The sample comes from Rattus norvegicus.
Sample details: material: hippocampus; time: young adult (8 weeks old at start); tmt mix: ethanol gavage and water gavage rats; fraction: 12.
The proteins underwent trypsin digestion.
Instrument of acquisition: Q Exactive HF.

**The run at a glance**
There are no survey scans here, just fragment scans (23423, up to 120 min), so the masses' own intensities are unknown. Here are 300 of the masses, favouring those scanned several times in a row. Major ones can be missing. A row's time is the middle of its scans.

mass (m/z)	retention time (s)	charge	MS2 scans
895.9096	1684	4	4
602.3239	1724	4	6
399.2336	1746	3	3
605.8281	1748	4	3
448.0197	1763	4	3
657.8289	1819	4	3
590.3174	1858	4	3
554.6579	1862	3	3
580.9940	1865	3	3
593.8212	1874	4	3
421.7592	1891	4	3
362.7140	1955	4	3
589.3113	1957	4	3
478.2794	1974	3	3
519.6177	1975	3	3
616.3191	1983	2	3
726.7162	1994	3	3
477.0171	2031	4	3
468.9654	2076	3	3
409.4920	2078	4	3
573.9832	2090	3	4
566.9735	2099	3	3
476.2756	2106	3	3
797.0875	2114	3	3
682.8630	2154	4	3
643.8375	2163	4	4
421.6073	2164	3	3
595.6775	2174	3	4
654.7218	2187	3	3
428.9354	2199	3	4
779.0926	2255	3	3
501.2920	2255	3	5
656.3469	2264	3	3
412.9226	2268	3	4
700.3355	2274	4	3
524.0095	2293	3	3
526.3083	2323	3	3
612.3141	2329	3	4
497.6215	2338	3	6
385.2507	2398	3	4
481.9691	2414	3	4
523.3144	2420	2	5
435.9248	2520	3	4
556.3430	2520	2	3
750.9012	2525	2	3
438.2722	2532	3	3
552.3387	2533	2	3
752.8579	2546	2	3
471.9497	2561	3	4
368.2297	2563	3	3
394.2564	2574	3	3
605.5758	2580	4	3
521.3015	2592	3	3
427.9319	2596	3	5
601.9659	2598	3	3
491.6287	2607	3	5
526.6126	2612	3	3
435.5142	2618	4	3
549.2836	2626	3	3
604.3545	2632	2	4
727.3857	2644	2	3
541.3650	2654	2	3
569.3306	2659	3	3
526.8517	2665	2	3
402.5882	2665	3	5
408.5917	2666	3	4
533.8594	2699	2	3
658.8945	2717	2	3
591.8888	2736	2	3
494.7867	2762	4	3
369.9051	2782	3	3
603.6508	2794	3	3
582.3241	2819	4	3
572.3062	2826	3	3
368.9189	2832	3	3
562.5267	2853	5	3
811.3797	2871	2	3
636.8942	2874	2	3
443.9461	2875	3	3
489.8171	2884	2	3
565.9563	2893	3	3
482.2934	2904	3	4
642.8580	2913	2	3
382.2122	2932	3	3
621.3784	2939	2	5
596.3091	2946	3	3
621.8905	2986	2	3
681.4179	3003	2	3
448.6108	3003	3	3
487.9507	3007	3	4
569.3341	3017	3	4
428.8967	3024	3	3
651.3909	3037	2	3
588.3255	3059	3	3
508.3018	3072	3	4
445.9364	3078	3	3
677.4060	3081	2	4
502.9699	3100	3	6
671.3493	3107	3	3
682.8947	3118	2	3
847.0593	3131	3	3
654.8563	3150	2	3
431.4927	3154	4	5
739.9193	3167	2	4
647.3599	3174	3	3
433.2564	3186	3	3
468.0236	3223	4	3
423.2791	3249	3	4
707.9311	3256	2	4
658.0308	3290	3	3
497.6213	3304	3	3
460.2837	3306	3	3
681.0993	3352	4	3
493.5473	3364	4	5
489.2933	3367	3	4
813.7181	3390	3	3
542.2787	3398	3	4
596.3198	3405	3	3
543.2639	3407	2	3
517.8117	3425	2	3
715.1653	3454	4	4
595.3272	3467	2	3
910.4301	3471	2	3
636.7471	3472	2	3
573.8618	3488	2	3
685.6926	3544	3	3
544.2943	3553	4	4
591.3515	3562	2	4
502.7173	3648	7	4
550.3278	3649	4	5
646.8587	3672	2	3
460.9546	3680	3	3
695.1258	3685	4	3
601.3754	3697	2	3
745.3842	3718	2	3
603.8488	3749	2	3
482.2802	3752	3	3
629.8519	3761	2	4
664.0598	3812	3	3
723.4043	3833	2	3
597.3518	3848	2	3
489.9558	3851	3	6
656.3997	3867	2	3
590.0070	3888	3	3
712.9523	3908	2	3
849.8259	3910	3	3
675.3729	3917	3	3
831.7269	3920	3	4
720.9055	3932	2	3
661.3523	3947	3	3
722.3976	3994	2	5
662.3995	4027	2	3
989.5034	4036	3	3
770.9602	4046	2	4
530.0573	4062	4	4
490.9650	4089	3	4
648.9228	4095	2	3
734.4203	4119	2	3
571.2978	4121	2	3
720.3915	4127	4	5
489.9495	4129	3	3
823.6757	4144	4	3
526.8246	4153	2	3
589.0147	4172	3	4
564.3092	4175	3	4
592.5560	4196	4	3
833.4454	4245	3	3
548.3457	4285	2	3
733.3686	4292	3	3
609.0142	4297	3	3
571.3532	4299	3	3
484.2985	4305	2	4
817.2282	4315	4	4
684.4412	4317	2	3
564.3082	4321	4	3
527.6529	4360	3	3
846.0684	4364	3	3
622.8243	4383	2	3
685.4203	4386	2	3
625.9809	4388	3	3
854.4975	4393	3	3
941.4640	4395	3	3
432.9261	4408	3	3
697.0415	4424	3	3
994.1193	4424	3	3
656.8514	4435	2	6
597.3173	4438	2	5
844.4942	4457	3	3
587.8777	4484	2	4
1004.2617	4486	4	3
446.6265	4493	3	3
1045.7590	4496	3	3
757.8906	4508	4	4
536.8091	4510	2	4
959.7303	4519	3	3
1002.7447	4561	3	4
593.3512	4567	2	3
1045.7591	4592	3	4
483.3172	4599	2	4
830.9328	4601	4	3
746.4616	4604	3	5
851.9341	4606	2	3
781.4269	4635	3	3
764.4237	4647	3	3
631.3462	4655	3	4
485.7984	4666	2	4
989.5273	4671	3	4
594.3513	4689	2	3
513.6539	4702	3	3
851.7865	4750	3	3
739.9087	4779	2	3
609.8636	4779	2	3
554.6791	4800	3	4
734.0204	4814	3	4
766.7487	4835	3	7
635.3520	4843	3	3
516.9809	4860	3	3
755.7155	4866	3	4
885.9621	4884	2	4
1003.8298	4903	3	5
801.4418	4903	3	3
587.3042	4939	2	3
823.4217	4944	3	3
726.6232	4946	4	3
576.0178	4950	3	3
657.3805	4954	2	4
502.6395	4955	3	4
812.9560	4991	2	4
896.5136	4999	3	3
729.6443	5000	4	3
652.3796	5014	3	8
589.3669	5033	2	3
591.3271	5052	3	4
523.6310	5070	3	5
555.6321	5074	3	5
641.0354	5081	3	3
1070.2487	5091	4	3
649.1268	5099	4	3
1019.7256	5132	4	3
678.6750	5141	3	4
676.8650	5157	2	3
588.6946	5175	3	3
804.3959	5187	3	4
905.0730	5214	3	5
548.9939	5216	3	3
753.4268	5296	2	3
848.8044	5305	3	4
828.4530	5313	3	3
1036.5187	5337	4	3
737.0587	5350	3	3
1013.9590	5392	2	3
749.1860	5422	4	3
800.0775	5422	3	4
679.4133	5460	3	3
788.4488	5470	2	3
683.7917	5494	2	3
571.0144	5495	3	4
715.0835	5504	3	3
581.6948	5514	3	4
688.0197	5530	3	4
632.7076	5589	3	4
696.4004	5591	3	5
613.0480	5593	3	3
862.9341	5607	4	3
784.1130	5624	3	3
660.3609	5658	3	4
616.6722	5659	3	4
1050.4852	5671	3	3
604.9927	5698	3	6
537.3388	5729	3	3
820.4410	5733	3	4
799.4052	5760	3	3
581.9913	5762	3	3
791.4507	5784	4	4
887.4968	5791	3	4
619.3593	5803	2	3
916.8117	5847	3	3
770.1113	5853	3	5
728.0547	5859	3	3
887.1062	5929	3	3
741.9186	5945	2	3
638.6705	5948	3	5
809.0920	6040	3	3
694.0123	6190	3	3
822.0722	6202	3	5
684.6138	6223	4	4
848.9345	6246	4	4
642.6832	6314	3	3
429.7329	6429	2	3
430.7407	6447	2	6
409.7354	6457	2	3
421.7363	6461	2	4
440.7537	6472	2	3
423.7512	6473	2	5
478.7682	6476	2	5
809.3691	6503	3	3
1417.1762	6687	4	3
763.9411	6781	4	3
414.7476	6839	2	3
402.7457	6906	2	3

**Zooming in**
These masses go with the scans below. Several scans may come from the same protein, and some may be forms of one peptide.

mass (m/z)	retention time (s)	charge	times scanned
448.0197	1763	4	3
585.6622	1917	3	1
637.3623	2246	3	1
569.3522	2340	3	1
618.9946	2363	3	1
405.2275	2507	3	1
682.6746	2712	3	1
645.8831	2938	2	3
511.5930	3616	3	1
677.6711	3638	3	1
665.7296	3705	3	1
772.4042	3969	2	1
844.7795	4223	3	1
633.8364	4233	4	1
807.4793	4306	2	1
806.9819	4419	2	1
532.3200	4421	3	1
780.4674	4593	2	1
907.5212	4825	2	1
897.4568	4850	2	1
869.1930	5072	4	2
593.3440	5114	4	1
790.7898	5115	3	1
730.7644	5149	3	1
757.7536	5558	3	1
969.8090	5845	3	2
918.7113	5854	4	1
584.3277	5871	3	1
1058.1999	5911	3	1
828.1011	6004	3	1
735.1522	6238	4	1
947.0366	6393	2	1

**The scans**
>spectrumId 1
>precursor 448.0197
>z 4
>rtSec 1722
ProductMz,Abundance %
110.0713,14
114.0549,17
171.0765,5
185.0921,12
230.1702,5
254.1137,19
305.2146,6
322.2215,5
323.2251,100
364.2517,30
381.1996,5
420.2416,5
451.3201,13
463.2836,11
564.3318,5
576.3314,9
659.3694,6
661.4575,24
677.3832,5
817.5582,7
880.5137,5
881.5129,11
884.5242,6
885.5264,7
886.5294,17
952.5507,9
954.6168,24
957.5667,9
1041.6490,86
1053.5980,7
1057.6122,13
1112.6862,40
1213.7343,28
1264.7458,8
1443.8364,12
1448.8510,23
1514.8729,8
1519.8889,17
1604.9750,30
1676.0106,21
Marked peaks: -
Plausible peptides: unassigned

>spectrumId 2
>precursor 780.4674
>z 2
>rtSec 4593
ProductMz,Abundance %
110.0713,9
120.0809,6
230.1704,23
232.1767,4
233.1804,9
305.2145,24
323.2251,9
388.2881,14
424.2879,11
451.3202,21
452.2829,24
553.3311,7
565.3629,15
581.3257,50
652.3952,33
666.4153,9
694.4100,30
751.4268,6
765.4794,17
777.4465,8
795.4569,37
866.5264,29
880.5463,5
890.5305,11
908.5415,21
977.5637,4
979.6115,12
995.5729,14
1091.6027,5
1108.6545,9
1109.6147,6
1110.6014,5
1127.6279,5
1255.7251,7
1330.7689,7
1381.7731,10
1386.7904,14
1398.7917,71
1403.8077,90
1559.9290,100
Marked peaks:
451.3202 → y(1)
565.3629 → y(2)
652.3952 → y(3)
765.4794 → y(4)
866.5264 → y(5)
979.6115 → y(6)
1108.6545 → y(7)
452.2829 → b(1)
581.3257 → b(2)
694.4100 → b(3)
795.4569 → b(4)
908.5415 → b(5)
995.5729 → b(6)
1109.6147 → b(7)
777.4465 → b(4)-H2O
890.5305 → b(5)-H2O
977.5637 → b(6)-H2O
1091.6027 → b(7)-H2O
424.2879 → a(1)
553.3311 → a(2)
666.4153 → a(3)
880.5463 → a(5)
1559.9290 → precursor
120.0809 → F immonium
305.2145 → tag ion
Plausible peptides:
- (+304.21)-FEITLSNK(+304.21) (very strong, 99%)
Protein: Ras GTPase-activating protein 1 (Rasa1, P50904)

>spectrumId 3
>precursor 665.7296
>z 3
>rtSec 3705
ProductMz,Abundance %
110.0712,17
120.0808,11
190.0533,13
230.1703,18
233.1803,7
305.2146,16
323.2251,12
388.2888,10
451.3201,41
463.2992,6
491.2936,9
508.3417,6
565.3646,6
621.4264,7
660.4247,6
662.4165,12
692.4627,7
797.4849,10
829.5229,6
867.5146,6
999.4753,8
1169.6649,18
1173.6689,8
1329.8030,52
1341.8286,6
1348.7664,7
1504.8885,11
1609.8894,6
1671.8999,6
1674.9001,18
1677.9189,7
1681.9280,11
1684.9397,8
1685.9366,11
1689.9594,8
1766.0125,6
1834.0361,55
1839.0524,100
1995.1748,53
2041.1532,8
Marked peaks:
451.3201 → y(1)
1341.8286 → y(6)
1504.8885 → y(7)
491.2936 → b(1)
999.4753 → b(5)
662.4165 → y(6)-H2O^2
463.2992 → a(1)
1995.1748 → precursor
305.2146 → tag ion
Plausible peptides:
- (+304.21)-WYSEELK(+304.21)K(+304.21) (strong, 90%)
Protein: Early endosome antigen 1 (Eea1, A0A8I6AIN6)

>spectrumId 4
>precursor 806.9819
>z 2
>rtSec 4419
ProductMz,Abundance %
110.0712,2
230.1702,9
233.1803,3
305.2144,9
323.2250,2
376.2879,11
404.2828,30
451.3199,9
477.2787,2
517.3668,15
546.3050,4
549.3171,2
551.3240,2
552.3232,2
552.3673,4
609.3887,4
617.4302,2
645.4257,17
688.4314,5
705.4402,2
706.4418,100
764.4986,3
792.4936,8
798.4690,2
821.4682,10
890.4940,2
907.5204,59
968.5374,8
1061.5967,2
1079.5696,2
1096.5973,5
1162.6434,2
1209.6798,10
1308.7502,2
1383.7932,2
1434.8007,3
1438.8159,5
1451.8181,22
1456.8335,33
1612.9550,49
Marked peaks:
451.3199 → y(1)
552.3673 → y(2)
609.3887 → y(3)
706.4418 → y(4)
821.4682 → y(5)
968.5374 → y(6)
1096.5973 → y(7)
1209.6798 → y(8)
404.2828 → b(1)
517.3668 → b(2)
645.4257 → b(3)
792.4936 → b(4)
907.5204 → b(5)
1061.5967 → b(7)
1162.6434 → b(8)
688.4314 → y(4)-H2O
1079.5696 → y(7)-NH3
890.4940 → b(5)-NH3
376.2879 → a(1)
617.4302 → a(3)
764.4986 → a(4)
798.4690 → precursor-NH3^2
1612.9550 → precursor
305.2144 → tag ion
Plausible peptides:
- (+304.21)-VLQFDPGTK(+304.21) (very strong, 99%)
Protein: Glutamate receptor ionotropic, NMDA 1 (Grin1, P35439)

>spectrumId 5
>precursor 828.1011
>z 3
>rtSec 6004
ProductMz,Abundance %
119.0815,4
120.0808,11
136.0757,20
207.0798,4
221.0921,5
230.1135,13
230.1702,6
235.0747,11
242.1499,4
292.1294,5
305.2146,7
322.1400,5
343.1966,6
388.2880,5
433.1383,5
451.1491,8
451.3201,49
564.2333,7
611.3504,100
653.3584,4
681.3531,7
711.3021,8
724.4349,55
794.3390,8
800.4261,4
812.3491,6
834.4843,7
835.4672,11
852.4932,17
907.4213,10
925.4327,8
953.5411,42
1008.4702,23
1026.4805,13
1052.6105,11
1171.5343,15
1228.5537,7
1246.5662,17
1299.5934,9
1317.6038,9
Marked peaks:
451.3201 → y(1)
611.3504 → y(2)
724.4349 → y(3)
852.4932 → y(4)
953.5411 → y(5)
1052.6105 → y(6)
235.0747 → b(2)
451.1491 → b(4)
564.2333 → b(5)
711.3021 → b(6)
812.3491 → b(7)
925.4327 → b(8)
1026.4805 → b(9)
1246.5662 → b(11)
1317.6038 → b(12)
834.4843 → y(4)-H2O
835.4672 → y(4)-NH3
433.1383 → b(4)-H2O
794.3390 → b(7)-H2O
907.4213 → b(8)-H2O
1008.4702 → b(9)-H2O
1171.5343 → b(10)-H2O
1228.5537 → b(11)-H2O
1299.5934 → b(12)-H2O
207.0798 → a(2)
221.0921 → internal-YG
230.1135 → internal-TQ
242.1499 → internal-QL
292.1294 → internal-YGA
322.1400 → internal-TYG
343.1966 → internal-TQL
120.0808 → F immonium
136.0757 → Y immonium
305.2146 → tag ion
Plausible peptides:
- M(+15.99)SSELFTLTYGALVTQLC(+57.02)K(+304.21) (very strong, 99%)
Protein: Trafficking protein particle complex subunit 3 (Trappc3, Q5U1Z2)

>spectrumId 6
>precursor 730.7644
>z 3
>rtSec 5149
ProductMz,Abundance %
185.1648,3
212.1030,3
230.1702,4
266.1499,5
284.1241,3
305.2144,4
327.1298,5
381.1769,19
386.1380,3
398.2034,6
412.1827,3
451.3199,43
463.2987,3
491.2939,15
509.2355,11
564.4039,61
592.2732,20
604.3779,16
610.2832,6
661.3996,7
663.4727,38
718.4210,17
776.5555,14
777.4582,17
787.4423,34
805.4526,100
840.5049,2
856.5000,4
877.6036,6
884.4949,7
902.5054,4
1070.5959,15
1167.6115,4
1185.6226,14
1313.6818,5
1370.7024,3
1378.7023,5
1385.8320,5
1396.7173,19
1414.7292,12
Marked peaks:
451.3199 → y(1)
564.4039 → y(2)
663.4727 → y(3)
776.5555 → y(4)
877.6036 → y(5)
1385.8320 → y(10)
491.2939 → b(1)
604.3779 → b(2)
661.3996 → b(3)
718.4210 → b(4)
805.4526 → b(5)
902.5054 → b(6)
1070.5959 → b(8)
1185.6226 → b(9)
1313.6818 → b(10)
1414.7292 → b(11)
787.4423 → b(5)-H2O
884.4949 → b(6)-H2O
1167.6115 → b(9)-H2O
1396.7173 → b(11)-H2O
463.2987 → a(1)
777.4582 → a(5)
266.1499 → internal-PPA
284.1241 → internal-PAD
381.1769 → internal-PPAD
412.1827 → internal-PADQ
509.2355 → internal-PPADQ
610.2832 → internal-PPADQT
305.2144 → tag ion
Plausible peptides:
- (+304.21)-WIGGSPPADQTLVIK(+304.21) (very strong, 99%)
Protein: Gamma-aminobutyric acid type B receptor subunit 1 (Gabbr1, Q9Z0U4)

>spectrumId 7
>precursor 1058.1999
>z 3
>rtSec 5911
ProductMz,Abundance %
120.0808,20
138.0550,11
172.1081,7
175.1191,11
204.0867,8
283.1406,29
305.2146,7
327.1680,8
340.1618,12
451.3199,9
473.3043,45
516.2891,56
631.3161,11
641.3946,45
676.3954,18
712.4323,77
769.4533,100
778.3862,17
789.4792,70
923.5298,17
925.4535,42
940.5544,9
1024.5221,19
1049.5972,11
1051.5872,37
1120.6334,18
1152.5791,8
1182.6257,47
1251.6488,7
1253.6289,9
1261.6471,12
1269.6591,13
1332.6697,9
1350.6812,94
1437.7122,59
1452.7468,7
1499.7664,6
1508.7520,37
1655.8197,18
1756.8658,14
Marked peaks:
175.1191 → y(1)
516.2891 → y(5)
631.3161 → y(6)
778.3862 → y(7)
925.4535 → y(8)
1024.5221 → y(9)
1152.5791 → y(10)
1253.6289 → y(11)
1350.6812 → y(12)
1437.7122 → y(13)
1508.7520 → y(14)
1655.8197 → y(15)
1756.8658 → y(16)
473.3043 → b(2)
641.3946 → b(4)
712.4323 → b(5)
769.4533 → b(6)
923.5298 → b(8)
1051.5872 → b(9)
1182.6257 → b(10)
1269.6591 → b(11)
1332.6697 → y(12)-H2O
1251.6488 → b(11)-H2O
1499.7664 → b(13)-H2O
283.1406 → internal-PGQ
327.1680 → internal-PTQ
340.1618 → internal-GPGQ
120.0808 → F immonium
305.2146 → tag ion
Plausible peptides:
- (+304.21)-PAPAAGPGQMSFTFASPTQVFFDGANVR (very strong, 99%)
Protein: ATP synthase F(1) complex subunit delta, mitochondrial (Atp5f1d, P35434)

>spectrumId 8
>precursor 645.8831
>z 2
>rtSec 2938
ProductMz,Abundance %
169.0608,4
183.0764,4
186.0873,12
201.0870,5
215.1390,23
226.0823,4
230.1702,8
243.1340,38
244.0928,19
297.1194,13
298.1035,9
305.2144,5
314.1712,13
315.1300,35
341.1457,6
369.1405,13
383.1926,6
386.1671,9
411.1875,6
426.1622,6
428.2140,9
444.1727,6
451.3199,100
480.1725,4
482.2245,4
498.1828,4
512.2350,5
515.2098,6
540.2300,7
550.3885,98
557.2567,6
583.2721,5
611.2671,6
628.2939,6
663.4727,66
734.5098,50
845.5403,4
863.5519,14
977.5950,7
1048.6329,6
Marked peaks:
451.3199 → y(1)
550.3885 → y(2)
663.4727 → y(3)
734.5098 → y(4)
863.5519 → y(5)
977.5950 → y(6)
1048.6329 → y(7)
243.1340 → b(2)
314.1712 → b(3)
428.2140 → b(4)
557.2567 → b(5)
628.2939 → b(6)
845.5403 → y(5)-H2O
411.1875 → b(4)-NH3
540.2300 → b(5)-NH3
611.2671 → b(6)-NH3
215.1390 → a(2)
183.0764 → internal-EA-H2O
186.0873 → internal-AN
201.0870 → internal-EA
226.0823 → internal-NE-H2O
244.0928 → internal-NE
297.1194 → internal-EAN-H2O
315.1300 → internal-EAN
386.1671 → internal-ANEA
444.1727 → internal-EANE
305.2144 → tag ion
Plausible peptides:
- IEANEALVK(+304.21) (very strong, 99%)
Protein: ATP synthase F(1) complex subunit delta, mitochondrial (Atp5f1d, P35434)

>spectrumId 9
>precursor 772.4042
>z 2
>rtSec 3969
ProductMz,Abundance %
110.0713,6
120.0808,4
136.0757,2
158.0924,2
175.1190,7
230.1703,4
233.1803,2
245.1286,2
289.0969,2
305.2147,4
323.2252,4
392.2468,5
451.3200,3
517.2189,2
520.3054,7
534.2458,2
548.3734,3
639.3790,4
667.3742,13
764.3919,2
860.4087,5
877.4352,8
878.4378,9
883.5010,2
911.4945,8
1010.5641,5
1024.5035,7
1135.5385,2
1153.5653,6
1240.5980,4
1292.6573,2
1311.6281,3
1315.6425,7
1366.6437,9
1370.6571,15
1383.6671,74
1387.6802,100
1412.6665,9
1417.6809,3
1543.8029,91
Marked peaks:
175.1190 → y(1)
534.2458 → y(4)
877.4352 → y(7)
1024.5035 → y(8)
392.2468 → b(1)
520.3054 → b(2)
667.3742 → b(3)
911.4945 → b(5)
1010.5641 → b(6)
158.0924 → y(1)-NH3
517.2189 → y(4)-NH3
860.4087 → y(7)-NH3
1135.5385 → y(9)-NH3
1153.5653 → b(7)-NH3
639.3790 → a(3)
883.5010 → a(5)
1543.8029 → precursor
120.0808 → F immonium
305.2147 → tag ion
Plausible peptides:
- (+304.21)-SQFPFVC(+57.02)QAR (very strong, 99%)
Protein: Gamma-aminobutyric acid type B receptor subunit 1 (Gabbr1, Q9Z0U4)

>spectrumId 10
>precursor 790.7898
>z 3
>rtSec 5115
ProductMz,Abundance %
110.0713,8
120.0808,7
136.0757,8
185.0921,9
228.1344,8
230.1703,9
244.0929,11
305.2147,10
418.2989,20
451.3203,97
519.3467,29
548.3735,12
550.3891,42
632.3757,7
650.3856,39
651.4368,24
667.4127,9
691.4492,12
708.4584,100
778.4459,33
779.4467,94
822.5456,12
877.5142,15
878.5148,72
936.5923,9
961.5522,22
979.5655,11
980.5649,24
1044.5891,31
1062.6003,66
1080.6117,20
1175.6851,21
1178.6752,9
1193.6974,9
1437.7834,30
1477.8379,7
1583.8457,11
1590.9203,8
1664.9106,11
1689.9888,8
Marked peaks:
451.3203 → y(1)
550.3891 → y(2)
651.4368 → y(3)
708.4584 → y(4)
1178.6752 → y(8)
418.2989 → b(1)
519.3467 → b(2)
650.3856 → b(3)
778.4459 → b(4)
877.5142 → b(5)
632.3757 → b(3)-H2O
228.1344 → internal-QV
244.0929 → internal-NE
305.2147 → tag ion
Plausible peptides:
- (+304.21)-LTMQVTTLNENLGTVK(+304.21) (very strong, 99%)
Protein: Early endosome antigen 1 (Eea1, A0A8I6AIN6)

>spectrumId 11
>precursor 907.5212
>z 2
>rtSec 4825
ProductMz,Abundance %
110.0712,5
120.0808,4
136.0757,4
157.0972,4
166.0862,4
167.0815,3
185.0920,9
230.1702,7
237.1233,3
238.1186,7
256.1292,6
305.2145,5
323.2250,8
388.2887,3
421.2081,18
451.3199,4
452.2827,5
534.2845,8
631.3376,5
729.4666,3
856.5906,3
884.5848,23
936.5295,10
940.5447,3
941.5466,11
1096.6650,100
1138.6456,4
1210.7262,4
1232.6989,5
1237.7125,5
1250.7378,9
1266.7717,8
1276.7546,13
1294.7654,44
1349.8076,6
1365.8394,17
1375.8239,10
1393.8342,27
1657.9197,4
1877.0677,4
Marked peaks:
166.0862 → y(1)
237.1233 → y(2)
421.2081 → y(4)
452.2827 → b(1)
884.5848 → b(2)
1096.6650 → b(4)
1294.7654 → b(6)
1393.8342 → b(7)
1276.7546 → b(6)-H2O
1375.8239 → b(7)-H2O
856.5906 → a(2)
1266.7717 → a(6)
1365.8394 → a(7)
157.0972 → internal-PS-CO
167.0815 → internal-PS-H2O
185.0920 → internal-PS
238.1186 → internal-PSA-H2O
256.1292 → internal-PSA
120.0808 → F immonium
305.2145 → tag ion
Plausible peptides:
- (+304.21)-FK(+304.21)PDPTVPSAF (very strong, 99%)
Protein: Exo/endonuclease G (Exog, A0ABK0LY75)

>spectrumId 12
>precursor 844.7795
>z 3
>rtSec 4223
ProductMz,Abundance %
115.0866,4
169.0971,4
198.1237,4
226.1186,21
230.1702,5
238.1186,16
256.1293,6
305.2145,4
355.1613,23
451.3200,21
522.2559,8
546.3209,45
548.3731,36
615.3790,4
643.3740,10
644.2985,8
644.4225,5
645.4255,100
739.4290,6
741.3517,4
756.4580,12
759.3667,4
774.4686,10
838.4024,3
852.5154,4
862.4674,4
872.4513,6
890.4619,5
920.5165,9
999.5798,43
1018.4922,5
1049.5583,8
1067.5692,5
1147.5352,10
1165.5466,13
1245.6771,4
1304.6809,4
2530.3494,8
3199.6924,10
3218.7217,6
Marked peaks:
451.3200 → y(1)
548.3731 → y(2)
645.4255 → y(3)
774.4686 → y(4)
999.5798 → y(6)
644.2985 → b(3)
741.3517 → b(4)
838.4024 → b(5)
1165.5466 → b(8)
756.4580 → y(4)-H2O
546.3209 → b(3)-H3PO4
643.3740 → b(4)-H3PO4
1018.4922 → b(7)-H2O
1067.5692 → b(8)-H3PO4
1147.5352 → b(8)-H2O
169.0971 → internal-PA
198.1237 → internal-PQ-CO
226.1186 → internal-PQ
238.1186 → internal-PAS-H2O
256.1293 → internal-PAS
355.1613 → internal-PQE
522.2559 → internal-PPPTE
305.2145 → tag ion
Plausible peptides:
- (+304.21)-SAT(+79.97)PPPTEPASLPQEPPK(+304.21) (strong, 90%)
- (+304.21)-S(+79.97)ATPPPTEPASLPQEPPK(+304.21) (very weak, 10%)
Protein: G3BP stress granule assembly factor 2 (G3bp2, A0ABK0L449)

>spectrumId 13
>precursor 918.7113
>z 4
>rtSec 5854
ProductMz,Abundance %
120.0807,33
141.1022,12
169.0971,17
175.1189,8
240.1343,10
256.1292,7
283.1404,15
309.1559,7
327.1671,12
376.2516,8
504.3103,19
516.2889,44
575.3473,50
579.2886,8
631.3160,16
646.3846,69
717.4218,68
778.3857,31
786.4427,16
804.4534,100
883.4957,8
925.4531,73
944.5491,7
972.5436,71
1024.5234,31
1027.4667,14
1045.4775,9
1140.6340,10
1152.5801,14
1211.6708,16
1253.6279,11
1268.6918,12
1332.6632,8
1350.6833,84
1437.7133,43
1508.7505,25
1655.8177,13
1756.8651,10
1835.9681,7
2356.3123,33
Relative to scan 7, the neutral mass is about 499.24 Da heavier. Shared peaks include that scan's y(9), y(10), y(11), y(12), y(13), y(14), y(15) and y(16). Shifted by that mass: scan 7's b(2) to 972.5436 (b(8) here), b(4) to 1140.6340 (b(10) here), b(5) to 1211.6708 (b(11) here), b(6) to 1268.6918 (b(12) here).
Marked peaks:
175.1189 → y(1)
516.2889 → y(5)
631.3160 → y(6)
778.3857 → y(7)
925.4531 → y(8)
1024.5234 → y(9)
1152.5801 → y(10)
1253.6279 → y(11)
1350.6833 → y(12)
1437.7133 → y(13)
1508.7505 → y(14)
1655.8177 → y(15)
1756.8651 → y(16)
376.2516 → b(1)
504.3103 → b(2)
575.3473 → b(3)
646.3846 → b(4)
717.4218 → b(5)
804.4534 → b(6)
972.5436 → b(8)
1140.6340 → b(10)
1211.6708 → b(11)
1268.6918 → b(12)
1332.6632 → y(12)-H2O
786.4427 → b(6)-H2O
883.4957 → b(7)-H2O
944.5491 → a(8)
141.1022 → internal-PA-CO
169.0971 → internal-PA
240.1343 → internal-APA
256.1292 → internal-ASP
283.1404 → internal-PGQ
309.1559 → internal-PTQ-H2O
327.1671 → internal-PTQ
120.0807 → F immonium
Plausible peptides:
- (+304.21)-AQAAASPAPAAGPGQMSFTFASPTQVFFDGANVR (very strong, 99%)
Protein: ATP synthase F(1) complex subunit delta, mitochondrial (Atp5f1d, P35434)

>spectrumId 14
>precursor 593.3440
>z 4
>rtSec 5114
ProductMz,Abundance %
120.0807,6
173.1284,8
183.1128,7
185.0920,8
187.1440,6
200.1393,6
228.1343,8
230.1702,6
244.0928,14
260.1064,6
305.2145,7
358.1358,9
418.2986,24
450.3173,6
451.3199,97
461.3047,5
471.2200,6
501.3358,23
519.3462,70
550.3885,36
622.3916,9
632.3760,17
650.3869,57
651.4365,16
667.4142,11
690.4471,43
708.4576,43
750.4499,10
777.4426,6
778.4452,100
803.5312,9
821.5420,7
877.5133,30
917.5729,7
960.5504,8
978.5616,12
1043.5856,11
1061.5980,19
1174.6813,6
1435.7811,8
Same neutral mass as scan 10, at another charge and at about the same time. Shared peaks include scan 10's b(2), b(3), b(4), b(5), y(1), y(2), y(3) and y(4).
Marked peaks:
451.3199 → y(1)
550.3885 → y(2)
651.4365 → y(3)
708.4576 → y(4)
821.5420 → y(5)
418.2986 → b(1)
519.3462 → b(2)
650.3869 → b(3)
778.4452 → b(4)
877.5133 → b(5)
978.5616 → b(6)
1435.7811 → b(10)
690.4471 → y(4)-H2O
803.5312 → y(5)-H2O
917.5729 → y(6)-H2O
501.3358 → b(2)-H2O
632.3760 → b(3)-H2O
960.5504 → b(6)-H2O
1061.5980 → b(7)-H2O
1174.6813 → b(8)-H2O
622.3916 → a(3)
750.4499 → a(4)
200.1393 → internal-QV-CO
228.1343 → internal-QV
244.0928 → internal-NE
260.1064 → internal-MQ
358.1358 → internal-NEN
471.2200 → internal-LNEN
305.2145 → tag ion
Plausible peptides:
- (+304.21)-LTMQVTTLNENLGTVK(+304.21) (very strong, 99%)
Protein: Early endosome antigen 1 (Eea1, A0A8I6AIN6)

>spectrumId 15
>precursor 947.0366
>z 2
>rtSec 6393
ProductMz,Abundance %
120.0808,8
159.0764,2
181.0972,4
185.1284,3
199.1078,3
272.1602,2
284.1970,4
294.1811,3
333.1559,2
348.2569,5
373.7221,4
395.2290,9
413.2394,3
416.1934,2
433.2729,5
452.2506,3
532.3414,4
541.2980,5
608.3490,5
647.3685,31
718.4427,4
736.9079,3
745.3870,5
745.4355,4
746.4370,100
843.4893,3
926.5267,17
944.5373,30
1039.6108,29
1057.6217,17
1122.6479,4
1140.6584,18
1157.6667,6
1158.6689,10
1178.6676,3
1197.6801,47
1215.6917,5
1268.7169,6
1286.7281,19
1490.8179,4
Marked peaks:
433.2729 → b(1)
532.3414 → b(2)
647.3685 → b(3)
746.4370 → b(4)
843.4893 → b(5)
944.5373 → b(6)
1057.6217 → b(7)
1158.6689 → b(8)
1215.6917 → b(9)
1286.7281 → b(10)
1490.8179 → b(12)
159.0764 → y(2)-H2O
272.1602 → y(3)-H2O
926.5267 → b(6)-H2O
1039.6108 → b(7)-H2O
1140.6584 → b(8)-H2O
1197.6801 → b(9)-H2O
1268.7169 → b(10)-H2O
718.4427 → a(4)
181.0972 → internal-PT-H2O
185.1284 → internal-LA
199.1078 → internal-PT
284.1970 → internal-GIL
333.1559 → internal-GAFG
413.2394 → internal-PTLT
541.2980 → internal-PTLTGA
120.0808 → F immonium
Plausible peptides:
- (+304.21)-QVDVPTLTGAFGILAS (very strong, 99%)
Protein: ATP synthase F(1) complex subunit delta, mitochondrial (Atp5f1d, P35434)

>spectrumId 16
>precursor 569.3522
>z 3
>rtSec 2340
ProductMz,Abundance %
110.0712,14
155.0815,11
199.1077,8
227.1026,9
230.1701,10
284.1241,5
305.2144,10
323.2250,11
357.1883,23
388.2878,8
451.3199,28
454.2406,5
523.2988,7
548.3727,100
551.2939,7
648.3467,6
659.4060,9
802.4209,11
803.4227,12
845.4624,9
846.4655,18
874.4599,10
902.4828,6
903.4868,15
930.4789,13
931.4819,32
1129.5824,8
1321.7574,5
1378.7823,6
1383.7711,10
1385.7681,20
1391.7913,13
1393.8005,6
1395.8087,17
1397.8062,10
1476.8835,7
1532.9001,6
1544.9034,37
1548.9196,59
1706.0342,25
Marked peaks:
451.3199 → y(1)
548.3727 → y(2)
659.4060 → y(3)-H2O
305.2144 → tag ion
Plausible peptides:
- (+304.21)-PRAVGSREPK(+304.21) via the M+1 peak (very weak, 25%)
- (+304.21)-K(+304.21)ST(-18.01)SNFK(+304.21) (very weak, 10%)
- (+304.21)-K(+304.21)S(-18.01)TSNFK(+304.21) (very weak, 10%)
- (+304.21)-K(+304.21)STS(-18.01)NFK(+304.21) (very weak, 10%)
- something unlisted (weak, 45%)

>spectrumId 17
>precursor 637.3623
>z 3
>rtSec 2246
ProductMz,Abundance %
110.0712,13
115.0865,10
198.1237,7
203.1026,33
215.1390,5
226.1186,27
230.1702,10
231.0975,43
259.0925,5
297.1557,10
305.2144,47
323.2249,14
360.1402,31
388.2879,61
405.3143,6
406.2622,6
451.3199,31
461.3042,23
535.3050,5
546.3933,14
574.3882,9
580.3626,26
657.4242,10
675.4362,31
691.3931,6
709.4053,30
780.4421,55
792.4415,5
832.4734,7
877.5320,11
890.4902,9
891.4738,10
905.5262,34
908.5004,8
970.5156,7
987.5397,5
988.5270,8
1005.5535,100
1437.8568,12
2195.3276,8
Marked peaks:
451.3199 → y(1)
580.3626 → y(2)
709.4053 → y(3)
780.4421 → y(4)
908.5004 → y(5)
1005.5535 → y(6)
1437.8568 → y(7)
231.0975 → b(2)
360.1402 → b(3)
905.5262 → b(5)
691.3931 → y(3)-H2O
890.4902 → y(5)-H2O
891.4738 → y(5)-NH3
987.5397 → y(6)-H2O
988.5270 → y(6)-NH3
203.1026 → a(2)
877.5320 → a(5)
198.1237 → internal-PQ-CO
226.1186 → internal-PQ
259.0925 → internal-EE
297.1557 → internal-PQA
546.3933 → internal-LK(+304.21)
657.4242 → internal-ELK(+304.21)-H2O
675.4362 → internal-ELK(+304.21)
305.2144 → tag ion
Plausible peptides:
- TEELK(+304.21)PQAEEK(+304.21) (very strong, 99%)
Protein: G3BP stress granule assembly factor 2 (G3bp2, A0ABK0L449)

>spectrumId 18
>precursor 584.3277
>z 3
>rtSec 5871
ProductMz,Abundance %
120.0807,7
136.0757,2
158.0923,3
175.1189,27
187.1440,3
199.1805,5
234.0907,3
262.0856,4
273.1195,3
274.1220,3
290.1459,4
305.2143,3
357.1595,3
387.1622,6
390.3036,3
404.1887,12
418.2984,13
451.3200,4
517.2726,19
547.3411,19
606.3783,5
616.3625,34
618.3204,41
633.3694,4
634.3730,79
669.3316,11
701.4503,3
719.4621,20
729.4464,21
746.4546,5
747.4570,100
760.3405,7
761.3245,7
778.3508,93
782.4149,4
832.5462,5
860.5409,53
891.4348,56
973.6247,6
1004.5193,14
Marked peaks:
175.1189 → y(1)
290.1459 → y(2)
404.1887 → y(3)
517.2726 → y(4)
618.3204 → y(5)
778.3508 → y(6)
891.4348 → y(7)
1004.5193 → y(8)
418.2984 → b(1)
547.3411 → b(2)
634.3730 → b(3)
747.4570 → b(4)
860.5409 → b(5)
973.6247 → b(6)
158.0923 → y(1)-NH3
273.1195 → y(2)-NH3
387.1622 → y(3)-NH3
760.3405 → y(6)-H2O
761.3245 → y(6)-NH3
616.3625 → b(3)-H2O
729.4464 → b(4)-H2O
390.3036 → a(1)
606.3783 → a(3)
719.4621 → a(4)
832.5462 → a(5)
234.0907 → internal-C(+57.02)T-CO
262.0856 → internal-C(+57.02)T
274.1220 → internal-LC(+57.02)
305.2143 → tag ion
Plausible peptides:
- (+304.21)-LESLLLC(+57.02)TLNDR (very strong, 99%)
Protein: Ras GTPase-activating protein 1 (Rasa1, P50904)

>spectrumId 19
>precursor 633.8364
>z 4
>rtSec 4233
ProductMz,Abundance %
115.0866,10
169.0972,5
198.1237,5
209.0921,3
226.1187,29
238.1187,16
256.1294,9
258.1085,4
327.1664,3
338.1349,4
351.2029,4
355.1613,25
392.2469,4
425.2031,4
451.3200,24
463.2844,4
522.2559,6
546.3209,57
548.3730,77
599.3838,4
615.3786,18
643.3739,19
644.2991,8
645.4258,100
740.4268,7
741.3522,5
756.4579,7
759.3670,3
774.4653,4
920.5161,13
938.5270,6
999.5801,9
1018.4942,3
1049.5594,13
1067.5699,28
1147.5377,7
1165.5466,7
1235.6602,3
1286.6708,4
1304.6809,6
Same neutral mass as scan 12, at another charge and at about the same time. Shared peaks include that scan's b(3), b(4), b(8), y(1), y(2), y(3), y(4) and y(6).
Marked peaks:
451.3200 → y(1)
548.3730 → y(2)
645.4258 → y(3)
774.4653 → y(4)
999.5801 → y(6)
392.2469 → b(1)
463.2844 → b(2)
644.2991 → b(3)
741.3522 → b(4)
1165.5466 → b(8)
756.4579 → y(4)-H2O
546.3209 → b(3)-H3PO4
643.3739 → b(4)-H3PO4
740.4268 → b(5)-H3PO4
938.5270 → b(7)-H3PO4
1018.4942 → b(7)-H2O
1067.5699 → b(8)-H3PO4
1147.5377 → b(8)-H2O
1235.6602 → b(10)-H3PO4
169.0972 → internal-PA
198.1237 → internal-PQ-CO
226.1187 → internal-PQ
238.1187 → internal-PAS-H2O
256.1294 → internal-PAS
258.1085 → internal-QE
355.1613 → internal-PQE
425.2031 → internal-PPTE
522.2559 → internal-PPPTE
Plausible peptides:
- (+304.21)-SAT(+79.97)PPPTEPASLPQEPPK(+304.21) (very strong, 99%)
Protein: G3BP stress granule assembly factor 2 (G3bp2, A0ABK0L449)

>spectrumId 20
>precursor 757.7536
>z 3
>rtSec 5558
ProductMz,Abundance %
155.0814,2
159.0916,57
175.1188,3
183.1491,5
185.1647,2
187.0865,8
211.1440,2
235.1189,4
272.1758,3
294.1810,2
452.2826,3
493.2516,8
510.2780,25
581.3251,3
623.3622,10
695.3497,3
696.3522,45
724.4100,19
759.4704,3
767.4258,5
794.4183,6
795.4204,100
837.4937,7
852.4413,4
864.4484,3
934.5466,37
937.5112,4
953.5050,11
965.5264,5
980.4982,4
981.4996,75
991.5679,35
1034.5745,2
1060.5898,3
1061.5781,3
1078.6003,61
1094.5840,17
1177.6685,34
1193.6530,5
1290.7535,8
Marked peaks:
175.1188 → y(1)
510.2780 → y(4)
623.3622 → y(5)
724.4100 → y(6)
837.4937 → y(7)
934.5466 → y(8)
991.5679 → y(9)
1078.6003 → y(10)
1177.6685 → y(11)
1290.7535 → y(12)
452.2826 → b(1)
581.3251 → b(2)
696.3522 → b(3)
795.4204 → b(4)
981.4996 → b(5)
1094.5840 → b(6)
1193.6530 → b(7)
493.2516 → y(4)-NH3
1060.5898 → y(10)-H2O
1061.5781 → y(10)-NH3
767.4258 → a(4)
953.5050 → a(5)
155.0814 → internal-GP
183.1491 → internal-PL-CO
211.1440 → internal-PL
235.1189 → internal-PH
159.0916 → W immonium
Plausible peptides:
- (+304.21)-FEDVWIVSGPLTLPHTR (very strong, 99%)
Protein: Exo/endonuclease G (Exog, A0ABK0LY75)

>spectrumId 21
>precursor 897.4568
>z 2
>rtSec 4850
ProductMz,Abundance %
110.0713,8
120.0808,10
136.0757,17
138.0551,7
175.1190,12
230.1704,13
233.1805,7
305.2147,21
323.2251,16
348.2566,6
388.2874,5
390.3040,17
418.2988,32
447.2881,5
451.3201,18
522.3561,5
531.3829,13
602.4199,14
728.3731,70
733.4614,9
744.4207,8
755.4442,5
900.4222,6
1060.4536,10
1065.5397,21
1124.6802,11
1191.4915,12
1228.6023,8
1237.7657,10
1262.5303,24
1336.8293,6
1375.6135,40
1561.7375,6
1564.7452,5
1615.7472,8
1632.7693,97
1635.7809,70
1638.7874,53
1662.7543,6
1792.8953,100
Marked peaks:
175.1190 → y(1)
728.3731 → y(6)
900.4222 → y(8)
1060.4536 → y(9)
1191.4915 → y(10)
1262.5303 → y(11)
1375.6135 → y(12)
418.2988 → b(1)
531.3829 → b(2)
602.4199 → b(3)
733.4614 → b(4)
1065.5397 → b(7)
1228.6023 → b(8)
390.3040 → a(1)
1792.8953 → precursor
136.0757 → Y immonium
305.2147 → tag ion
Plausible peptides:
- (+304.21)-IIAMC(+57.02)GDYYIGGR via the M+1 peak (very strong, 99%)
Protein: Ras GTPase-activating protein 1 (Rasa1, P50904)

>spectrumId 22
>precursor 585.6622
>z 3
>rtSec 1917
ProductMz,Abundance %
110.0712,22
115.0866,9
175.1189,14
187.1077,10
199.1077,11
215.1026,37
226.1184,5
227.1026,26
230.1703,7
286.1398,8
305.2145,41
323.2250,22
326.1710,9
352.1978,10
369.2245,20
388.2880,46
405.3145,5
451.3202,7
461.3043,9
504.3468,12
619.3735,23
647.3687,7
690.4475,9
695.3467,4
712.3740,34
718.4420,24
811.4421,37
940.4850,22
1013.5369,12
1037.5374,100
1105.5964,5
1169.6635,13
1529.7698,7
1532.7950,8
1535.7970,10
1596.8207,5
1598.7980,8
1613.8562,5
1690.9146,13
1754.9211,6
Marked peaks:
175.1189 → y(1)
369.2245 → y(3)
712.3740 → y(6)
811.4421 → y(7)
940.4850 → y(8)
1037.5374 → y(9)
215.1026 → b(2)
286.1398 → b(3)
718.4420 → b(4)
352.1978 → y(3)-NH3
695.3467 → y(6)-NH3
187.1077 → a(2)
690.4475 → a(4)
199.1077 → internal-PE-CO
226.1184 → internal-QP
227.1026 → internal-PE
326.1710 → internal-PEV
504.3468 → internal-AK(+304.21)
619.3735 → internal-DAK(+304.21)
305.2145 → tag ion
Plausible peptides:
- VDAK(+304.21)PEVQSQPPR (very strong, 99%)
Protein: G3BP stress granule assembly factor 2 (G3bp2, A0ABK0L449)

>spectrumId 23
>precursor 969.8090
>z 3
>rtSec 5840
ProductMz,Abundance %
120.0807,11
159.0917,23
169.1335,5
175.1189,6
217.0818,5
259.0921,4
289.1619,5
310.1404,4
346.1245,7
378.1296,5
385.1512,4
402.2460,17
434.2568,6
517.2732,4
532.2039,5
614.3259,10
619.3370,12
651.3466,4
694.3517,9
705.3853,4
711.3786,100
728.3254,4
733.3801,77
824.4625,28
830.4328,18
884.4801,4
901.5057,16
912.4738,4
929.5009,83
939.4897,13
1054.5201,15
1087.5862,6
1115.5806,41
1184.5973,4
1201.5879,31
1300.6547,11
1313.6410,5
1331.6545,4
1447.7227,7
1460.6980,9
Marked peaks:
175.1189 → y(1)
289.1619 → y(2)
402.2460 → y(3)
517.2732 → y(4)
614.3259 → y(5)
711.3786 → y(6)
824.4625 → y(7)
939.4897 → y(8)
1054.5201 → y(9)
1201.5879 → y(10)
1300.6547 → y(11)
1447.7227 → y(12)
434.2568 → b(1)
619.3370 → b(3)
733.3801 → b(4)
830.4328 → b(5)
929.5009 → b(6)
1115.5806 → b(7)
1331.6545 → b(9)
1460.6980 → b(10)
694.3517 → y(6)-NH3
912.4738 → b(6)-NH3
1184.5973 → b(8)-H2O
1313.6410 → b(9)-H2O
705.3853 → a(4)
901.5057 → a(6)
1087.5862 → a(7)
217.0818 → internal-SE
259.0921 → internal-EE
310.1404 → internal-PPD
346.1245 → internal-SEE
378.1296 → internal-FDD
532.2039 → internal-WSEE
728.3254 → internal-PVWSEE
120.0807 → F immonium
159.0917 → W immonium
Plausible peptides:
- (+304.21)-EGQNPVWSEEFVFDDLPPDINR (very strong, 99%)
Protein: Ras GTPase-activating protein 1 (Rasa1, P50904)

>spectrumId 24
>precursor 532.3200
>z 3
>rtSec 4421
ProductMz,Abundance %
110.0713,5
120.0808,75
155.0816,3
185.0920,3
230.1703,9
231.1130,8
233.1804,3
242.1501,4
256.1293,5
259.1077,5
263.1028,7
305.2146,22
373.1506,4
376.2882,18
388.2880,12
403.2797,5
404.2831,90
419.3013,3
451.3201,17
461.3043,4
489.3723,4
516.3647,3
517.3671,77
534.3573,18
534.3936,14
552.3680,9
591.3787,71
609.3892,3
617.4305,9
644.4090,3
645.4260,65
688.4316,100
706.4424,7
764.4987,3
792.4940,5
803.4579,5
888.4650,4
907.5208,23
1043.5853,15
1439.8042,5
Marked peaks: -
Plausible peptides: not identified

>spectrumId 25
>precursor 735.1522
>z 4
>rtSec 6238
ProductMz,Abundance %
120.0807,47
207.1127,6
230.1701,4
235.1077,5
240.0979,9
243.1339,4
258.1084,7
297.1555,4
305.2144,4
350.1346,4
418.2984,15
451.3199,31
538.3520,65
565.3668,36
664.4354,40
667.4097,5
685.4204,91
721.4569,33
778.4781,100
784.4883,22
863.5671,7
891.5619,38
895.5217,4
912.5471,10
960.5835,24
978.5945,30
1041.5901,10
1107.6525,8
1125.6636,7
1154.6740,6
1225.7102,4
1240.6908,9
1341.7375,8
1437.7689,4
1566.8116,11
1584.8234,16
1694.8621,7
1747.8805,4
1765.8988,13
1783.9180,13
Marked peaks:
451.3199 → y(1)
538.3520 → y(2)
685.4204 → y(3)
784.4883 → y(4)
912.5471 → y(5)
1041.5901 → y(6)
1154.6740 → y(7)
1225.7102 → y(8)
418.2984 → b(1)
565.3668 → b(2)
664.4354 → b(3)
721.4569 → b(4)
778.4781 → b(5)
891.5619 → b(6)
978.5945 → b(7)
1125.6636 → b(8)
1240.6908 → b(9)
1341.7375 → b(10)
1584.8234 → b(12)
1783.9180 → b(14)
667.4097 → y(3)-H2O
895.5217 → y(5)-NH3
960.5835 → b(7)-H2O
1107.6525 → b(8)-H2O
1437.7689 → b(11)-H2O
1566.8116 → b(12)-H2O
1694.8621 → b(13)-H2O
1765.8988 → b(14)-H2O
863.5671 → a(6)
207.1127 → internal-SF-CO
235.1077 → internal-SF
240.0979 → internal-EQ-H2O
243.1339 → internal-LE
258.1084 → internal-EQ
350.1346 → internal-SFD
120.0807 → F immonium
305.2144 → tag ion
Plausible peptides:
- (+304.21)-LFVGGLSFDTNEQALEQVFSK(+304.21) (very strong, 99%)
Protein: Cold-inducible RNA-binding protein (Cirbp, P60825)

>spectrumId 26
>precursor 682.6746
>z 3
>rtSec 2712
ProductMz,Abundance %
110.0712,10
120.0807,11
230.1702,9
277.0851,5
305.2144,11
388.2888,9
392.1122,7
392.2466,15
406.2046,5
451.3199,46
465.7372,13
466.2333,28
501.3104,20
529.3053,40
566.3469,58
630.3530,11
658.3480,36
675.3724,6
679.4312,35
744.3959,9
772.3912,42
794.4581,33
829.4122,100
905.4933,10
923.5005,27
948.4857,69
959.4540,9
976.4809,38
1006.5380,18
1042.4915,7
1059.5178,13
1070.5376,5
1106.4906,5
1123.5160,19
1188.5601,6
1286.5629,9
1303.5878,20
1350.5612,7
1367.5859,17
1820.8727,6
Marked peaks:
451.3199 → y(1)
566.3469 → y(2)
679.4312 → y(3)
794.4581 → y(4)
923.5005 → y(5)
1070.5376 → y(6)
392.2466 → b(1)
529.3053 → b(2)
658.3480 → b(3)
772.3912 → b(4)
829.4122 → b(5)
976.4809 → b(6)
1123.5160 → b(7)
1367.5859 → b(9)
905.4933 → y(5)-H2O
1006.5380 → y(6)-CH4SO
406.2046 → b(5)-H2O^2
959.4540 → b(6)-NH3
1059.5178 → b(7)-CH4SO
1106.4906 → b(7)-NH3
1188.5601 → b(8)-CH4SO
1303.5878 → b(9)-CH4SO
1350.5612 → b(9)-NH3
501.3104 → a(2)
630.3530 → a(3)
744.3959 → a(4)
948.4857 → a(6)
277.0851 → internal-M(+15.99)E
392.1122 → internal-M(+15.99)ED
110.0712 → H immonium
120.0807 → F immonium
305.2144 → tag ion
Plausible peptides:
- (+304.21)-SHENGFM(+15.99)EDLDK(+304.21) (very strong, 99%)
Protein: Glutamate receptor ionotropic, NMDA 1 (Grin1, P35439)

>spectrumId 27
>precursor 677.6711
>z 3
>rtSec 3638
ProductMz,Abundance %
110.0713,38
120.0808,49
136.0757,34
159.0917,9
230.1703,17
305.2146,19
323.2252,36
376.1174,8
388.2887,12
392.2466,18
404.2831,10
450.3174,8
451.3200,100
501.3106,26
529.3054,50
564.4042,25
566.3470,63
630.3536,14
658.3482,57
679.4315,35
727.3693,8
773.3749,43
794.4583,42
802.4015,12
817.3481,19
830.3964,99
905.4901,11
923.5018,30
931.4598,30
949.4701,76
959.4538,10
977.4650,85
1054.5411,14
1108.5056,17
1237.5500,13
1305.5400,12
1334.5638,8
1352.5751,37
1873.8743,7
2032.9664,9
Against scan 26, the neutral mass is about 15.01 Da lighter. The peaks in common include that scan's b(1), b(2), b(3), y(1), y(2), y(3), y(4) and y(5). Shifted by that mass: that scan's b(7) to 1108.5056, b(9) to 1352.5751.
Marked peaks:
451.3200 → y(1)
566.3470 → y(2)
679.4315 → y(3)
794.4583 → y(4)
923.5018 → y(5)
1054.5411 → y(6)
392.2466 → b(1)
529.3054 → b(2)
658.3482 → b(3)
773.3749 → b(4)
830.3964 → b(5)
977.4650 → b(6)
1108.5056 → b(7)
1237.5500 → b(8)
1352.5751 → b(9)
905.4901 → y(5)-H2O
959.4538 → b(6)-H2O
1334.5638 → b(9)-H2O
501.3106 → a(2)
630.3536 → a(3)
802.4015 → a(5)
949.4701 → a(6)
376.1174 → internal-MED
110.0713 → H immonium
120.0808 → F immonium
305.2146 → tag ion
Plausible peptides:
- (+304.21)-SHEN(+0.98)GFMEDLDK(+304.21) (very strong, 99%)
Protein: Glutamate receptor ionotropic, NMDA 1 (Grin1, P35439)

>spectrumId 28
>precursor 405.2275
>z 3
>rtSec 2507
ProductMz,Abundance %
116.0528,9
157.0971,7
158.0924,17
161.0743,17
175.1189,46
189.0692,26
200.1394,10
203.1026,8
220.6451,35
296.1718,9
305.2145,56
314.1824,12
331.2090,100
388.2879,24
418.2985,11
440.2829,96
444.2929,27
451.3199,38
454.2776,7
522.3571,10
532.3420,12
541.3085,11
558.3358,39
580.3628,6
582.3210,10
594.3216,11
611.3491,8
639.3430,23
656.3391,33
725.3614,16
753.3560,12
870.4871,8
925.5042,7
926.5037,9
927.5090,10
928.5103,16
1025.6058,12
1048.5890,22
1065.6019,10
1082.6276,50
Marked peaks:
175.1189 → y(1)
331.2090 → y(3)
444.2929 → y(4)
558.3358 → y(5)
656.3391 → b(3)
158.0924 → y(1)-NH3
314.1824 → y(3)-NH3
541.3085 → y(5)-NH3
753.3560 → b(4)-NH3
305.2145 → tag ion
Plausible peptides:
- (+304.21)-MGYNIGVR (very strong, 98%)
Protein: Trafficking protein particle complex subunit 3 (Trappc3, Q5U1Z2)

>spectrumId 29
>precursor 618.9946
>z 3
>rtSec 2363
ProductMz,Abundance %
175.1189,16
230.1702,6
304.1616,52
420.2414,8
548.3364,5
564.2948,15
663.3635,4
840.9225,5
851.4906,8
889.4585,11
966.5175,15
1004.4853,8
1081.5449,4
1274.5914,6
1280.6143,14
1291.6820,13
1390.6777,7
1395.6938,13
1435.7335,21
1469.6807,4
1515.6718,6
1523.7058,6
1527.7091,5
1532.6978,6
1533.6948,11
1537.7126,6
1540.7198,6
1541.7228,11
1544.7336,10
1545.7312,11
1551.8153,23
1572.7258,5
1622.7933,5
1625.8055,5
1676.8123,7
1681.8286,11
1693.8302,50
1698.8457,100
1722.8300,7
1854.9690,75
Marked peaks:
175.1189 → y(1)
304.1616 → y(2)
851.4906 → y(4)
966.5175 → y(5)
1081.5449 → y(6)
1291.6820 → y(8)
1435.7335 → y(10)
420.2414 → b(1)
564.2948 → b(3)
889.4585 → b(6)
1004.4853 → b(7)
1551.8153 → b(9)
1854.9690 → precursor
663.3635 → internal-DDK(+304.21)
Plausible peptides:
- (+304.21)-DGSPLDDK(+304.21)DER (very strong, 99%)
Protein: Roundabout homolog 1 (Robo1, O55005)

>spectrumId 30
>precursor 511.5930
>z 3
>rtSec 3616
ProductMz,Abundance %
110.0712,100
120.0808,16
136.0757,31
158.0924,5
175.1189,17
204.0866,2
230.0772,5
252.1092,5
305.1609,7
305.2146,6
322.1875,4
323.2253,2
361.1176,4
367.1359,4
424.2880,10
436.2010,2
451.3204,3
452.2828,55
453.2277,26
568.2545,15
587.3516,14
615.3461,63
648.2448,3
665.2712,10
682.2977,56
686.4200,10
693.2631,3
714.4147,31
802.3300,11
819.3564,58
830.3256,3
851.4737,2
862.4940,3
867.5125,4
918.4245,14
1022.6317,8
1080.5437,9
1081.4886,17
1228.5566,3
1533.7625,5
Marked peaks:
175.1189 → y(1)
322.1875 → y(2)
453.2277 → y(3)
568.2545 → y(4)
682.2977 → y(5)
819.3564 → y(6)
918.4245 → y(7)
1081.4886 → y(8)
452.2828 → b(1)
615.3461 → b(2)
714.4147 → b(3)
851.4737 → b(4)
1080.5437 → b(6)
158.0924 → y(1)-NH3
305.1609 → y(2)-NH3
436.2010 → y(3)-NH3
665.2712 → y(5)-NH3
802.3300 → y(6)-NH3
424.2880 → a(1)
587.3516 → a(2)
686.4200 → a(3)
230.0772 → internal-ND
252.1092 → internal-HN
361.1176 → internal-NDM
367.1359 → internal-HND
110.0712 → H immonium
120.0808 → F immonium
136.0757 → Y immonium
305.2146 → tag ion
Plausible peptides:
- (+304.21)-FYVHNDMFR (very strong, 99%)
Protein: G3BP stress granule assembly factor 2 (G3bp2, A0ABK0L449)

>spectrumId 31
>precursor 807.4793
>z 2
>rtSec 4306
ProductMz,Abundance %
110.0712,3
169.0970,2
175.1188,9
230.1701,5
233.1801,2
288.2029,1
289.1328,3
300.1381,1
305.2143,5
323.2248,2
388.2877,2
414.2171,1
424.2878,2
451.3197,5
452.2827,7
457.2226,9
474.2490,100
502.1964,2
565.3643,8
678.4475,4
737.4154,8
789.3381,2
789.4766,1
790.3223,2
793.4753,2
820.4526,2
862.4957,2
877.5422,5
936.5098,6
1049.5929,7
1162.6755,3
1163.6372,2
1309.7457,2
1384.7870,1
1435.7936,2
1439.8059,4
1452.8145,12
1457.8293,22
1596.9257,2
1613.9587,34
Marked peaks:
451.3197 → y(1)
678.4475 → y(3)
877.5422 → y(5)
1162.6755 → y(8)
452.2827 → b(1)
565.3643 → b(2)
737.4154 → b(4)
936.5098 → b(6)
1049.5929 → b(7)
1163.6372 → b(8)
789.4766 → y(4)-NH3
424.2878 → a(1)
1613.9587 → precursor
305.2143 → tag ion
Plausible peptides:
- (+304.21)-FLGDAQLNK(+304.21) (very strong, 99%)
Protein: Meiosis regulator for oocyte development (Mios, D3Z9C0)

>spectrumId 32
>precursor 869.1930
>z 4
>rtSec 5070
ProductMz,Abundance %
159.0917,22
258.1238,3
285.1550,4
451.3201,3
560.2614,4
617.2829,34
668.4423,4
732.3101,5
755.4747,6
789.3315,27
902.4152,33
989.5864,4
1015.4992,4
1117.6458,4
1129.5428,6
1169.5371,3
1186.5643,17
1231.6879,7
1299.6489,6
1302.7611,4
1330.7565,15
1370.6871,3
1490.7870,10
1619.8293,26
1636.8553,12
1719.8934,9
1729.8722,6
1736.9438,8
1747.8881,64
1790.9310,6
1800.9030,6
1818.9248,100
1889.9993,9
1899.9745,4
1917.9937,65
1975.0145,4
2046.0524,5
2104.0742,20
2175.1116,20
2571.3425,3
Marked peaks:
560.2614 → y(4)
617.2829 → y(5)
732.3101 → y(6)
789.3315 → y(7)
902.4152 → y(8)
1015.4992 → y(9)
1129.5428 → y(10)
1186.5643 → y(11)
1299.6489 → y(12)
1370.6871 → y(13)
668.4423 → b(3)
755.4747 → b(4)
989.5864 → b(6)
1117.6458 → b(7)
1231.6879 → b(8)
1330.7565 → b(9)
1490.7870 → b(10)
1619.8293 → b(11)
1747.8881 → b(12)
1818.9248 → b(13)
1917.9937 → b(14)
2104.0742 → b(15)
2175.1116 → b(16)
1169.5371 → y(11)-NH3
1729.8722 → b(12)-H2O
1800.9030 → b(13)-H2O
1899.9745 → b(14)-H2O
1302.7611 → a(9)
1719.8934 → a(12)
1790.9310 → a(13)
1889.9993 → a(14)
258.1238 → internal-WA
285.1550 → internal-LGN
159.0917 → W immonium
Plausible peptides:
- (+304.21)-LLHSPHQNVC(+57.02)EQAVWALGNIIGDGPQC(+57.02)R (very strong, 99%)
Protein: Karyopherin subunit alpha 4 (Kpna4, F7FQB8)

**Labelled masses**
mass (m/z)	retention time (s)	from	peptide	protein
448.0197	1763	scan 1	unlabelled	-
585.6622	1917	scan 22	VDAK(+304.21)PEVQSQPPR	G3bp2
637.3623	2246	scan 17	TEELK(+304.21)PQAEEK(+304.21)	G3bp2
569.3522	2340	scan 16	(+304.21)-PRAVGSREPK(+304.21) via the M+1 peak (only a guess)	-
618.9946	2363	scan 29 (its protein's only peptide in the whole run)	(+304.21)-DGSPLDDK(+304.21)DER	Robo1 (rests on one peptide)
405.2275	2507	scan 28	(+304.21)-MGYNIGVR	Trappc3
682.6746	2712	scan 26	(+304.21)-SHENGFM(+15.99)EDLDK(+304.21)	Grin1
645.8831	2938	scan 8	IEANEALVK(+304.21)	Atp5f1d
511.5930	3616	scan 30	(+304.21)-FYVHNDMFR	G3bp2
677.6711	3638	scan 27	(+304.21)-SHEN(+0.98)GFMEDLDK(+304.21)	Grin1
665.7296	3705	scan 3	(+304.21)-WYSEELK(+304.21)K(+304.21)	Eea1
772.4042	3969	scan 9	(+304.21)-SQFPFVC(+57.02)QAR	Gabbr1
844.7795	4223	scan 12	(+304.21)-SAT(+79.97)PPPTEPASLPQEPPK(+304.21) (site uncertain)	G3bp2
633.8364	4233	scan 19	(+304.21)-SAT(+79.97)PPPTEPASLPQEPPK(+304.21)	G3bp2
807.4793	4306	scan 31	(+304.21)-FLGDAQLNK(+304.21)	Mios
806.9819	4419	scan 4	(+304.21)-VLQFDPGTK(+304.21)	Grin1
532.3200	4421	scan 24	unlabelled	-
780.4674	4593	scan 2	(+304.21)-FEITLSNK(+304.21)	Rasa1
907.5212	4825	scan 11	(+304.21)-FK(+304.21)PDPTVPSAF	Exog
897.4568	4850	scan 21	(+304.21)-IIAMC(+57.02)GDYYIGGR via the M+1 peak	Rasa1
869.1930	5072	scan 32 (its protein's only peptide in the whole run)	(+304.21)-LLHSPHQNVC(+57.02)EQAVWALGNIIGDGPQC(+57.02)R	Kpna4 (rests on one peptide)
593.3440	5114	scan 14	(+304.21)-LTMQVTTLNENLGTVK(+304.21)	Eea1
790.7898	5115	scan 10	(+304.21)-LTMQVTTLNENLGTVK(+304.21)	Eea1
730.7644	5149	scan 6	(+304.21)-WIGGSPPADQTLVIK(+304.21)	Gabbr1
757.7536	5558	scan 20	(+304.21)-FEDVWIVSGPLTLPHTR	Exog
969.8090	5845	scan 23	(+304.21)-EGQNPVWSEEFVFDDLPPDINR	Rasa1
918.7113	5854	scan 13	(+304.21)-AQAAASPAPAAGPGQMSFTFASPTQVFFDGANVR	Atp5f1d
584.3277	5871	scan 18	(+304.21)-LESLLLC(+57.02)TLNDR	Rasa1
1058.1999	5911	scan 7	(+304.21)-PAPAAGPGQMSFTFASPTQVFFDGANVR	Atp5f1d
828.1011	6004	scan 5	M(+15.99)SSELFTLTYGALVTQLC(+57.02)K(+304.21)	Trappc3
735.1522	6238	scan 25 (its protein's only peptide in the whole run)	(+304.21)-LFVGGLSFDTNEQALEQVFSK(+304.21)	Cirbp (rests on one peptide)
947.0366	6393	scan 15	(+304.21)-QVDVPTLTGAFGILAS	Atp5f1d

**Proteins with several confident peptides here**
- Scans 2, 18, 21 and 23: 4 peptides of Ras GTPase-activating protein 1 (Rasa1, P50904). These scans cover residues 223-235, 623-652 and 756-767 of its 1038 residues.
- Scans 3, 10 and 14: 2 peptides of Early endosome antigen 1 (Eea1, A0A8I6AIN6). These scans cover residues 251-258 and 1386-1401 of its 1558 residues.
- Scans 4, 26 and 27: 2 peptides of Glutamate receptor ionotropic, NMDA 1 (Grin1, P35439). These scans cover residues 194-202 and 779-790 of its 938 residues.
- Scans 5 and 28: 2 peptides of Trafficking protein particle complex subunit 3 (Trappc3, Q5U1Z2). These scans cover residues 14-32 and 47-54 of its 180 residues.
- Scans 6 and 9: 2 peptides of Gamma-aminobutyric acid type B receptor subunit 1 (Gabbr1, Q9Z0U4). These scans cover residues 567-581 and 656-665 of its 960 residues.
- Scans 7, 8, 13 and 15: 4 peptides of ATP synthase F(1) complex subunit delta, mitochondrial (Atp5f1d, P35434). These scans cover residues 23-72 and 157-165 of its 168 residues.
- Scans 11 and 20: 2 peptides of Exo/endonuclease G (Exog, A0ABK0LY75). These scans cover residues 189-199 and 264-280 of its 443 residues.
- Scans 12, 17, 19, 22 and 30: 4 peptides of G3BP stress granule assembly factor 2 (G3bp2, A0ABK0L449). These scans cover residues 141-149, 223-233, 242-259 and 295-307 of its 499 residues.